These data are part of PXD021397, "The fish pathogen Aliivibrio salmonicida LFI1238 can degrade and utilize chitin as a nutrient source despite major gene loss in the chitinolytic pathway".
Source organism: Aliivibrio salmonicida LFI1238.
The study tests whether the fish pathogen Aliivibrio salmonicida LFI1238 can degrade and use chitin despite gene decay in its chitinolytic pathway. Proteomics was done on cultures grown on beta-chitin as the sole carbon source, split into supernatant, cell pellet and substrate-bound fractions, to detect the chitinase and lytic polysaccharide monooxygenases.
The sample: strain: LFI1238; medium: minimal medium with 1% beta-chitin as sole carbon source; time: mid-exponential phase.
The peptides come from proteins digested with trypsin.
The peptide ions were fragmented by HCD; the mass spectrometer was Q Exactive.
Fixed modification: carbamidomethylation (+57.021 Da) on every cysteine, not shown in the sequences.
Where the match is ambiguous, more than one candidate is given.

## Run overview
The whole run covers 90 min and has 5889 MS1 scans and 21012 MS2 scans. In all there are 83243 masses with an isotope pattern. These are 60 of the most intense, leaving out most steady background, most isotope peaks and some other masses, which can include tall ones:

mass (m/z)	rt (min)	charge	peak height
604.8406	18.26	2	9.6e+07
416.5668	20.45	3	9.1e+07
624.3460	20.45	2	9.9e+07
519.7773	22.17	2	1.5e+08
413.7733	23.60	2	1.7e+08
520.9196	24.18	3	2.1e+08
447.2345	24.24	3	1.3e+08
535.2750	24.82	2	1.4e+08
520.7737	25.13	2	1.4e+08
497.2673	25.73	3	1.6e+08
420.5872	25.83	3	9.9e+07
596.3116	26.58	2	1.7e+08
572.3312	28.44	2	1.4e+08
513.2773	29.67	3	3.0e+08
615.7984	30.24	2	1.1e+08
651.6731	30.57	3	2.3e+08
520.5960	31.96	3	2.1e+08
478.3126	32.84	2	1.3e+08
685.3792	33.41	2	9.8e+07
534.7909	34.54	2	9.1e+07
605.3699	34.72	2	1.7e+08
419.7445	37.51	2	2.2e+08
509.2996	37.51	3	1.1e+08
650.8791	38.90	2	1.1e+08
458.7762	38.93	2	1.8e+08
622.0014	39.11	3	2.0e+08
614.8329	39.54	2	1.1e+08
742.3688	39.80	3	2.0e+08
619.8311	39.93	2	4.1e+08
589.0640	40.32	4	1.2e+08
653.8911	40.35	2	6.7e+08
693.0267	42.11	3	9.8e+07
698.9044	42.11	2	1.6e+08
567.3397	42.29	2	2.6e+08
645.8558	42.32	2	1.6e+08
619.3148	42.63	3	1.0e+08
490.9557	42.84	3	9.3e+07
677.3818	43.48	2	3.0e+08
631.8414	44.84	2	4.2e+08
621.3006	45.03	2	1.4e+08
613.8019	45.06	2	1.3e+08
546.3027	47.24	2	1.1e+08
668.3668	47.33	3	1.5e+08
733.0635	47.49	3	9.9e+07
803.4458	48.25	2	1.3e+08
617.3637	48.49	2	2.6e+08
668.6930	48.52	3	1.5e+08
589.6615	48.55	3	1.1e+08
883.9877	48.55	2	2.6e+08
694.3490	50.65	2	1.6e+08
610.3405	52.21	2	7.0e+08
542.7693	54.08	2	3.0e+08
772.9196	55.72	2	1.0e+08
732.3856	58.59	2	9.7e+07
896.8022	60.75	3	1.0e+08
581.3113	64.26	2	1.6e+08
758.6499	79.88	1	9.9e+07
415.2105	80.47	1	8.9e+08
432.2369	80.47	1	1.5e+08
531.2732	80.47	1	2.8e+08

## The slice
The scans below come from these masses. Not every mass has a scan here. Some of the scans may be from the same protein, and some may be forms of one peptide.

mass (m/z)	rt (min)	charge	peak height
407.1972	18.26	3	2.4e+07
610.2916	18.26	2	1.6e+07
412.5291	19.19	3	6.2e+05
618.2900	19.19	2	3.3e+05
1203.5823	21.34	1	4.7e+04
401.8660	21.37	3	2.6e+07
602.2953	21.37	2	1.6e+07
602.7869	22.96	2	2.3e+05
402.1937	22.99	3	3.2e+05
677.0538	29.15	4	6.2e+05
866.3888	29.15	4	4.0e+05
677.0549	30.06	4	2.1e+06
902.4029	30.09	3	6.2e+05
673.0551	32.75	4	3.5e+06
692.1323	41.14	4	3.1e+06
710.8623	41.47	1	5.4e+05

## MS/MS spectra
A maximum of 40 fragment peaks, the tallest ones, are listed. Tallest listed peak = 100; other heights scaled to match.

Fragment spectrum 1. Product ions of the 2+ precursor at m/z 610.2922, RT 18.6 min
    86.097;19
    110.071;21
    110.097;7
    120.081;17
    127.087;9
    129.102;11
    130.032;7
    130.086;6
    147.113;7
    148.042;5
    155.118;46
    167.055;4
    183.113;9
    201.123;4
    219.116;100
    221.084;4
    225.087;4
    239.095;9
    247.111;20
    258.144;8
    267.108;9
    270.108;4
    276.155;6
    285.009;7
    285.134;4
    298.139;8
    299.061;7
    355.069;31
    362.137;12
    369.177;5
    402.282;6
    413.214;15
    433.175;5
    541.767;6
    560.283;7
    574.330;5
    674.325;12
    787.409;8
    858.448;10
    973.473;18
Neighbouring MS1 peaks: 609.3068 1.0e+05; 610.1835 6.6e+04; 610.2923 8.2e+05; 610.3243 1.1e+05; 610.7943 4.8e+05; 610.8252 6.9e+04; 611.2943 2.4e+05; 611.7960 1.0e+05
Proposed peptide: M(ox)VDALNFHEK, probability 99%
Peak labels: 147.113 y1, 276.155 y2, 413.214 y3, 560.283 y4, 674.325 y5, 787.409 y6, 858.448 y7, 973.473 y8, 247.111 b2, 362.137 b3, 433.175 b4, 129.102 y1-H2O, 130.086 y1-NH3, 258.144 y2-H2O, 183.113 b2-CH4SO, 298.139 b3-CH4SO, 369.177 b4-CH4SO, 219.116 a2, 267.108 HE internal, 285.134 FH internal, 86.097 immonium L/I, 110.071 immonium H, 120.081 immonium F

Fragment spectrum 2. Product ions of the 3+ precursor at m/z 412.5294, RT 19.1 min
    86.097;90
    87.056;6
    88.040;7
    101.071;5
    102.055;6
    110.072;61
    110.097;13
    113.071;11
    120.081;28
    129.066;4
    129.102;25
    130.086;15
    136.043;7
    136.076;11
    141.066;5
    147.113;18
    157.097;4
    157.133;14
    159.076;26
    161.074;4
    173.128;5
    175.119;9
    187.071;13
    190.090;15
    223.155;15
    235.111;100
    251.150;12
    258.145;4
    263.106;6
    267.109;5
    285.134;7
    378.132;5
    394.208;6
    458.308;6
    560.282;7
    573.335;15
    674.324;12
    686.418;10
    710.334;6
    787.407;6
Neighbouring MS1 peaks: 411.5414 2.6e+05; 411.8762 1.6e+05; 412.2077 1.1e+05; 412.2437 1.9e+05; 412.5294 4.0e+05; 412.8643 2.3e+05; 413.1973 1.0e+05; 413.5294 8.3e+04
Relative to scan 1, the neutral mass is about 16.00 Da heavier. Recurring here: scan 1's y1, y4, y5 and y6. Shifted by that mass: that scan's b2 to 263.106, b3 to 378.132.
Proposed peptide: M(diox)VDALNFHEK, probability 85%
Peak labels: 147.113 y1, 560.282 y4, 674.324 y5, 787.407 y6, 394.208 y6++, 263.106 b2, 378.132 b3, 129.102 y1-H2O, 130.086 y1-NH3, 258.145 y2-H2O, 136.043 a1, 235.111 a2, 159.076 DA-CO internal, 187.071 DA internal, 267.109 HE internal, 285.134 FH internal, 86.097 immonium L/I, 87.056 immonium N, 88.040 immonium D, 102.055 immonium E, 110.072 immonium H, 120.081 immonium F

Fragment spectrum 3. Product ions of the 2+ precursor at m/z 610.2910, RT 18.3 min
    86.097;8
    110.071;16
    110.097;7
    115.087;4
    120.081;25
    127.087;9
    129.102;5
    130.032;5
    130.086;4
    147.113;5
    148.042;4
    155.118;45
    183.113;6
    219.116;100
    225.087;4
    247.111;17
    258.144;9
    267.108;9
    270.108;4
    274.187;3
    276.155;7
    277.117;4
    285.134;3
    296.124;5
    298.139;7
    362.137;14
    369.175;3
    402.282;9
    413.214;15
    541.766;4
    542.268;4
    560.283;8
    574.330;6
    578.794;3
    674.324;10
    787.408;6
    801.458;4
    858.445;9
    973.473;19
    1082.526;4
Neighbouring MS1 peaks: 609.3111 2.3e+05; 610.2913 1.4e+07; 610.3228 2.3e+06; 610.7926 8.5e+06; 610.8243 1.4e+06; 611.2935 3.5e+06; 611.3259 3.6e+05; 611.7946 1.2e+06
The same precursor as scan 1 and at about the same time. Recurring here: scan 1's y1, y2, y3, y4, y5, y6, y7 and y8.
Proposed peptide: M(ox)VDALNFHEK, probability 99%
Peak labels: 147.113 y1, 276.155 y2, 413.214 y3, 560.283 y4, 674.324 y5, 787.408 y6, 858.445 y7, 973.473 y8, 247.111 b2, 362.137 b3, 129.102 y1-H2O, 130.086 y1-NH3, 258.144 y2-H2O, 542.268 y4-H2O, 183.113 b2-CH4SO, 298.139 b3-CH4SO, 369.175 b4-CH4SO, 219.116 a2, 267.108 HE internal, 285.134 FH internal, 86.097 immonium L/I, 110.071 immonium H, 120.081 immonium F

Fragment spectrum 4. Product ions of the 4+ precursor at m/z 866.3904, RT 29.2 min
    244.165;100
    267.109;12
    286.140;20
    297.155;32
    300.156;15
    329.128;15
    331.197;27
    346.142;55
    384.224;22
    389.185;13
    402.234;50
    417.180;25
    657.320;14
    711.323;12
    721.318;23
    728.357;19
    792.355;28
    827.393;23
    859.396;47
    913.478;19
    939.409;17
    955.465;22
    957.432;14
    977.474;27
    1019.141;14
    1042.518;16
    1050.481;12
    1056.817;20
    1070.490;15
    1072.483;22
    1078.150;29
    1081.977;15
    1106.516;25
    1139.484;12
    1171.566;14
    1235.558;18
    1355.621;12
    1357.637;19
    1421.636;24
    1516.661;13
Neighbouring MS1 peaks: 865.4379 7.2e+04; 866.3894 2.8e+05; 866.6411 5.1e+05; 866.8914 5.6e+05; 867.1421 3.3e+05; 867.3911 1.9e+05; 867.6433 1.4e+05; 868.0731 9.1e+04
Proposed peptide: MVDALNFHEKN(deam)GEVCPAQWEEGKAGM(ox)DASPK, probability 95%
Peak labels: 244.165 y2, 331.197 y3, 402.234 y4, 721.318 y7, 792.355 y8, 977.474 y10, 1106.516 y11, 1235.558 y12, 1421.636 y13, 711.323 y13++, 859.396 y16++, 939.409 y17++, 1081.977 y20++, 1139.484 y21++, 1078.150 y29+++, 346.142 b3, 417.180 b4, 957.432 b17++, 384.224 y4-H2O, 657.320 y7-CH4SO, 728.357 y8-CH4SO, 913.478 y10-CH4SO, 1042.518 y11-CH4SO, 1171.566 y12-CH4SO, 1357.637 y13-CH4SO, 827.393 y16-CH4SO++, 389.185 a4, 267.109 HE internal, 286.140 VDA internal, 297.155 PAQ internal, 300.156 DAL internal, 329.128 CPA internal

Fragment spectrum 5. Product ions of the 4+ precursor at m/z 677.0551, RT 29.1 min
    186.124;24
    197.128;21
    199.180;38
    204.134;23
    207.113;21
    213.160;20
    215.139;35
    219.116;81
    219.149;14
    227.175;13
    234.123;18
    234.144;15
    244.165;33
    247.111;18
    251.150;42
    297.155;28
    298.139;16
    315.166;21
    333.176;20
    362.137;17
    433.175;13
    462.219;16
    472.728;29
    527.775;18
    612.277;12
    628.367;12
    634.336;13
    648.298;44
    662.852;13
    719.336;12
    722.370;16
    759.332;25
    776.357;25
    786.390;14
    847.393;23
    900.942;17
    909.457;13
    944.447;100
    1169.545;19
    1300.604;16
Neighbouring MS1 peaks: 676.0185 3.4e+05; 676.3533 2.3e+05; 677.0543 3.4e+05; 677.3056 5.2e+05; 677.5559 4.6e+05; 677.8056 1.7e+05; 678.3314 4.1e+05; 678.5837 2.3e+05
Compared with scan 1, the neutral mass is about 1485.62 Da heavier. Recurring here: scan 1's b2, b3 and b4.
Proposed peptide: M(ox)VDALNFHEKN(deam)GEVCPAQWEEGK, probability 75% or M(ox)VDALN(deam)FHEKNGEVCPAQWEEGK, probability 15%
Peak labels for the leading candidate: 204.134 y2, 333.176 y3, 462.219 y4, 648.298 y5, 776.357 y6, 847.393 y7, 247.111 b2, 362.137 b3, 433.175 b4, 186.124 y2-H2O, 315.166 y3-H2O, 759.332 y6-NH3, 298.139 b3-CH4SO, 219.116 a2, 297.155 PAQ internal, 612.277 PAQWE internal

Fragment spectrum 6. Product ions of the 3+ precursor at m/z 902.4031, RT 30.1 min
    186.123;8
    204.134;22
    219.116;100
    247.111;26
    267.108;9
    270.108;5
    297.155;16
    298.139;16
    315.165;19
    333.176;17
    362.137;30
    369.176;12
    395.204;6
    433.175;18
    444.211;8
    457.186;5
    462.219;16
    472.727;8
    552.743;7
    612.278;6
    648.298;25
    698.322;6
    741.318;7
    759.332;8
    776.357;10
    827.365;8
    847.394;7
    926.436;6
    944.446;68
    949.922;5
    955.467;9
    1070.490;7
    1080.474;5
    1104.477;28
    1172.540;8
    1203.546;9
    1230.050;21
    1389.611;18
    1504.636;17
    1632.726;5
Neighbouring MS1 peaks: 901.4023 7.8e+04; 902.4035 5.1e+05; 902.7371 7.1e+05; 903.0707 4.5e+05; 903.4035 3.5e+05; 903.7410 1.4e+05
Compared with scan 1, the neutral mass is about 1485.62 Da heavier. Shared peaks include that scan's b2, b3 and b4. Moved by the same mass: that scan's y1 to 1632.726 (y14 here).
Proposed peptide: M(ox)VDALNFHEKN(deam)GEVCPAQWEEGK, probability 98%
Peak labels: 204.134 y2, 333.176 y3, 462.219 y4, 648.298 y5, 776.357 y6, 847.394 y7, 1104.477 y9, 552.743 y9++, 1203.546 y10, 1389.611 y12, 1504.636 y13, 1632.726 y14, 949.922 y16++, 1080.474 y18++, 1172.540 y20++, 1230.050 y21++, 247.111 b2, 362.137 b3, 433.175 b4, 186.123 y2-H2O, 315.165 y3-H2O, 444.211 y4-H2O, 759.332 y6-NH3, 298.139 b3-CH4SO, 369.176 b4-CH4SO, 219.116 a2, 267.108 HE internal, 297.155 PAQ internal, 395.204 HEK internal, 457.186 CPAQ internal, 612.278 PAQWE internal, 741.318 PAQWEE internal

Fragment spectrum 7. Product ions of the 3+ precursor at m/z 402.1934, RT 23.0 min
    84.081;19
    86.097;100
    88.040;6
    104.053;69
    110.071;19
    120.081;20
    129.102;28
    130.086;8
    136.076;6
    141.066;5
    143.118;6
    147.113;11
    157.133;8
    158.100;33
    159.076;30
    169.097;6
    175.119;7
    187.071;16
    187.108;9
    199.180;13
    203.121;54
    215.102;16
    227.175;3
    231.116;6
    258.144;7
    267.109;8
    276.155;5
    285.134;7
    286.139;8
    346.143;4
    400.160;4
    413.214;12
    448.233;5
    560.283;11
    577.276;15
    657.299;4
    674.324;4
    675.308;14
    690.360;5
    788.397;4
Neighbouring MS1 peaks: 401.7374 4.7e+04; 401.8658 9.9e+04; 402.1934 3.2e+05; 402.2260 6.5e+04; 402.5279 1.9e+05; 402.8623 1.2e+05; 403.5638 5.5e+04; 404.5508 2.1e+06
Relative to scan 3, the neutral mass is about 15.01 Da lighter. The peaks in common include scan 3's y1, y2, y3 and y4.
Proposed peptide: MVDALN(deam)FHEK, probability 95%
Peak labels: 147.113 y1, 276.155 y2, 413.214 y3, 560.283 y4, 675.308 y5, 788.397 y6, 231.116 b2, 346.143 b3, 129.102 y1-H2O, 130.086 y1-NH3, 258.144 y2-H2O, 657.299 y5-H2O, 203.121 a2, 159.076 DA-CO internal, 187.071 DA internal, 187.108 VD-CO internal, 215.102 VD internal, 267.109 HE internal, 285.134 FH internal, 286.139 VDA internal, 400.160 N(deam)FH internal, 84.081 immonium K-NH3, 86.097 immonium L/I, 88.040 immonium D, 104.053 immonium M, 110.071 immonium H, 120.081 immonium F

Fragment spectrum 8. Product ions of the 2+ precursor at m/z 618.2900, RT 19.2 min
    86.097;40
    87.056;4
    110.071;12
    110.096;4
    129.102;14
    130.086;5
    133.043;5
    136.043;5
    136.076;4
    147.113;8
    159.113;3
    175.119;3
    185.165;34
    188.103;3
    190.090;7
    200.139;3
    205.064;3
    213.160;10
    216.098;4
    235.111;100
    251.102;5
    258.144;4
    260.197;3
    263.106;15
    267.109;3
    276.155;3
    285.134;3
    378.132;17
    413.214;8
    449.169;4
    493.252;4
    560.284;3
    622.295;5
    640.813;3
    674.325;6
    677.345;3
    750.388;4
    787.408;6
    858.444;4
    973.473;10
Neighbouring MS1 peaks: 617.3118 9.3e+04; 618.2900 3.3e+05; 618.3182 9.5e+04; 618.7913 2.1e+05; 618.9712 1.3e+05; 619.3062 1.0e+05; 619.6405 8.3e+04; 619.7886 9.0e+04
Same neutral mass as scan 2, in a different charge state and at about the same time. Shared peaks include scan 2's b2, b3, y1, y4, y5 and y6.
Proposed peptide: M(diox)VDALNFHEK, probability 90%
Peak labels: 147.113 y1, 276.155 y2, 413.214 y3, 560.284 y4, 674.325 y5, 787.408 y6, 858.444 y7, 973.473 y8, 263.106 b2, 378.132 b3, 449.169 b4, 129.102 y1-H2O, 130.086 y1-NH3, 258.144 y2-H2O, 136.043 a1, 235.111 a2, 267.109 HE internal, 285.134 FH internal, 86.097 immonium L/I, 87.056 immonium N, 110.071 immonium H

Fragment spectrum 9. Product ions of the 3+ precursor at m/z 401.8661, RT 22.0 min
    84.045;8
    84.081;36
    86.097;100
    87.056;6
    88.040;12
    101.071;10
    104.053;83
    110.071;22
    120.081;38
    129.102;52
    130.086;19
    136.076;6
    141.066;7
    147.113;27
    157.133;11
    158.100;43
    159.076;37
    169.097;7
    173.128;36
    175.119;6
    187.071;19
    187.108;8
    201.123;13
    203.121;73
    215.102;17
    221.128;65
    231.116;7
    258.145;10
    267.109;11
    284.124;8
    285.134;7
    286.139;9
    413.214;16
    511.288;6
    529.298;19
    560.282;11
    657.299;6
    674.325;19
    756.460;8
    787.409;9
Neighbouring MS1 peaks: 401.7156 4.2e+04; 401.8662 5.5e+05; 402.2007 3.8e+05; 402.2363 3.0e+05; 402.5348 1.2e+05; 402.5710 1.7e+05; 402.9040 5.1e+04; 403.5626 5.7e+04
Compared with scan 7, the neutral mass is about 0.98 Da lighter. The peaks in common include scan 7's b2, y1, y3 and y4. Moved by the same mass: that scan's y5 to 674.325, y6 to 787.409.
Proposed peptide: MVDALNFHEK, probability 99%
Peak labels: 147.113 y1, 413.214 y3, 560.282 y4, 674.325 y5, 787.409 y6, 231.116 b2, 129.102 y1-H2O, 130.086 y1-NH3, 258.145 y2-H2O, 657.299 y5-NH3, 203.121 a2, 159.076 DA-CO internal, 187.071 DA internal, 187.108 VD-CO internal, 215.102 VD internal, 267.109 HE internal, 285.134 FH internal, 286.139 VDA internal, 84.045 immonium E-H2O, 84.081 immonium K-NH3, 86.097 immonium L/I, 87.056 immonium N, 88.040 immonium D, 104.053 immonium M, 110.071 immonium H, 120.081 immonium F

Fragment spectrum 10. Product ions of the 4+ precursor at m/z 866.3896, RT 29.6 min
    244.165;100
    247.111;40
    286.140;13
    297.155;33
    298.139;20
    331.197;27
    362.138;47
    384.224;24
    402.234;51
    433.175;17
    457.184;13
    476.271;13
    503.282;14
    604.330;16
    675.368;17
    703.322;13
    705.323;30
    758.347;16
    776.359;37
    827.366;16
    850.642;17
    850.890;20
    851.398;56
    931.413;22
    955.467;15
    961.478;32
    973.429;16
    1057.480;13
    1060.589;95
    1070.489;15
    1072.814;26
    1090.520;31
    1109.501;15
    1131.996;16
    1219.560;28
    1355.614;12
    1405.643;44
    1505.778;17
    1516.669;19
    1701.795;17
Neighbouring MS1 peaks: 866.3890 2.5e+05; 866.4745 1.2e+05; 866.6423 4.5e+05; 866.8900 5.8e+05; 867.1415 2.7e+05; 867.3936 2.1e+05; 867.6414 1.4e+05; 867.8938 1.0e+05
The same precursor as scan 4 and at about the same time. A modification may sit on another residue here, which would move the fragments between the two sites. Recurring here: scan 4's y2, y3 and y4.
Proposed peptide: M(ox)VDALNFHEKN(deam)GEVCPAQWEEGKAGMDASPK, probability 65% or M(ox)VDALN(deam)FHEKNGEVCPAQWEEGKAGMDASPK, probability 10%
Peak labels for the leading candidate: 244.165 y2, 331.197 y3, 402.234 y4, 705.323 y7, 776.359 y8, 961.478 y10, 1090.520 y11, 1219.560 y12, 1405.643 y13, 703.322 y13++, 1701.795 y16, 851.398 y16++, 931.413 y17++, 1072.814 y29+++, 247.111 b2, 362.138 b3, 433.175 b4, 384.224 y4-H2O, 758.347 y8-H2O, 1516.669 y14-NH3, 298.139 b3-CH4SO, 1355.614 b12-H2O, 286.140 VDA internal, 297.155 PAQ internal, 457.184 CPAQ internal

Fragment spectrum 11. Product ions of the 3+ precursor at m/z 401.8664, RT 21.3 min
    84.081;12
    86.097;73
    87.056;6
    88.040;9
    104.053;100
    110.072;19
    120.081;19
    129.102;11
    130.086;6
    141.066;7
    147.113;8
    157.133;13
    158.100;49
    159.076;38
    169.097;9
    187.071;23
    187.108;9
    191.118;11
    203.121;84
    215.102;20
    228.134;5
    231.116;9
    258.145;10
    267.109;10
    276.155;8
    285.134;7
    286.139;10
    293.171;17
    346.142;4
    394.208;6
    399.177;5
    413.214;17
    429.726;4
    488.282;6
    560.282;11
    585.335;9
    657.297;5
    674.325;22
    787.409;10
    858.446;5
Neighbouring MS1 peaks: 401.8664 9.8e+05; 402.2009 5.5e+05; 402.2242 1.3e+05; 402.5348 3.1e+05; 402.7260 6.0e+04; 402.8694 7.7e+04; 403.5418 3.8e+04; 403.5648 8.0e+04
Same precursor as scan 9. The peaks in common include that scan's b2, y1, y3, y4, y5 and y6.
Proposed peptide: MVDALNFHEK, probability 99%
Peak labels: 147.113 y1, 276.155 y2, 413.214 y3, 560.282 y4, 674.325 y5, 787.409 y6, 394.208 y6++, 858.446 y7, 429.726 y7++, 231.116 b2, 346.142 b3, 129.102 y1-H2O, 130.086 y1-NH3, 258.145 y2-H2O, 657.297 y5-NH3, 203.121 a2, 159.076 DA-CO internal, 187.071 DA internal, 187.108 VD-CO internal, 215.102 VD internal, 228.134 LN internal, 267.109 HE internal, 285.134 FH internal, 286.139 VDA internal, 399.177 NFH internal, 84.081 immonium K-NH3, 86.097 immonium L/I, 87.056 immonium N, 88.040 immonium D, 104.053 immonium M, 110.072 immonium H, 120.081 immonium F

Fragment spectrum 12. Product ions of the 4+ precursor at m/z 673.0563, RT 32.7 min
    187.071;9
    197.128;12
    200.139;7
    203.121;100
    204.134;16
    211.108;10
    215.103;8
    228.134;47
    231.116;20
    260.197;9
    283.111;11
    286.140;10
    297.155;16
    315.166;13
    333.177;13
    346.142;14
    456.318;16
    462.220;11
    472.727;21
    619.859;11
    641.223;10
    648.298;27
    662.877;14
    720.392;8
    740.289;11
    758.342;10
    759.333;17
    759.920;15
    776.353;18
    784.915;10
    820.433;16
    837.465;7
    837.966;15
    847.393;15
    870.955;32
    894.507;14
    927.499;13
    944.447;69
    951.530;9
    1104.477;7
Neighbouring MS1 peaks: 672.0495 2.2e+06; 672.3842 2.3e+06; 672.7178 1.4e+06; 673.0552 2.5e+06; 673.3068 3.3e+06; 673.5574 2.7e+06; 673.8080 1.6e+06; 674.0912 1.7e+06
Against scan 6, the neutral mass is about 15.99 Da lighter. Shared peaks include that scan's y2, y3, y4, y5, y6, y7 and y9. Moved by the same mass: scan 6's b2 to 231.116, b3 to 346.142.
Proposed peptide: MVDALNFHEKN(deam)GEVCPAQWEEGK, probability 75% or MVDALN(deam)FHEKNGEVCPAQWEEGK, probability 15%
Peak labels for the leading candidate: 204.134 y2, 333.177 y3, 462.220 y4, 648.298 y5, 776.353 y6, 847.393 y7, 944.447 y8, 472.727 y8++, 1104.477 y9, 758.342 y19+++, 231.116 b2, 346.142 b3, 315.166 y3-H2O, 759.333 y6-NH3, 203.121 a2, 187.071 DA internal, 200.139 LN-CO internal, 215.103 VD internal, 228.134 LN internal, 286.140 VDA internal, 297.155 PAQ internal

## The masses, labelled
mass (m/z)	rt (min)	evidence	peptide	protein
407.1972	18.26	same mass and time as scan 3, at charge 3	M(ox)VDALNFHEK	Thioredoxin peroxidase (B6EK71)
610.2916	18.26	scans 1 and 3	M(ox)VDALNFHEK	Thioredoxin peroxidase (B6EK71)
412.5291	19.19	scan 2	M(diox)VDALNFHEK	Thioredoxin peroxidase (B6EK71)
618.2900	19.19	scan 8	M(diox)VDALNFHEK	Thioredoxin peroxidase (B6EK71)
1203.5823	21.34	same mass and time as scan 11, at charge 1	MVDALNFHEK	Thioredoxin peroxidase (B6EK71)
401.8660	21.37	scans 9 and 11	MVDALNFHEK	Thioredoxin peroxidase (B6EK71)
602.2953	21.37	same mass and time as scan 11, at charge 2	MVDALNFHEK	Thioredoxin peroxidase (B6EK71)
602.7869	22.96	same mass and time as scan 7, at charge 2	MVDALN(deam)FHEK	Thioredoxin peroxidase (B6EK71)
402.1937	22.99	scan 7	MVDALN(deam)FHEK	Thioredoxin peroxidase (B6EK71)
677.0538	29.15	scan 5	M(ox)VDALNFHEKN(deam)GEVCPAQWEEGK (uncertain)	Thioredoxin peroxidase (B6EK71)
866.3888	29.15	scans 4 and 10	MVDALNFHEKN(deam)GEVCPAQWEEGKAGM(ox)DASPK	Thioredoxin peroxidase (B6EK71)
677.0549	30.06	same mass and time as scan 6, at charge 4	M(ox)VDALNFHEKN(deam)GEVCPAQWEEGK	Thioredoxin peroxidase (B6EK71)
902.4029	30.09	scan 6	M(ox)VDALNFHEKN(deam)GEVCPAQWEEGK	Thioredoxin peroxidase (B6EK71)
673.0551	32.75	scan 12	MVDALNFHEKN(deam)GEVCPAQWEEGK (uncertain)	Thioredoxin peroxidase (B6EK71)
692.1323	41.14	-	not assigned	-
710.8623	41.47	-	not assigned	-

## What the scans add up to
- Scans 1, 2, 3, 4, 5, 6, 7, 8, 9, 11 and 12: 3 peptides of Thioredoxin peroxidase (VSAL_I2441, B6EK71). These scans cover residues 157-187 of its 202 residues. Scan 10 may belong here too.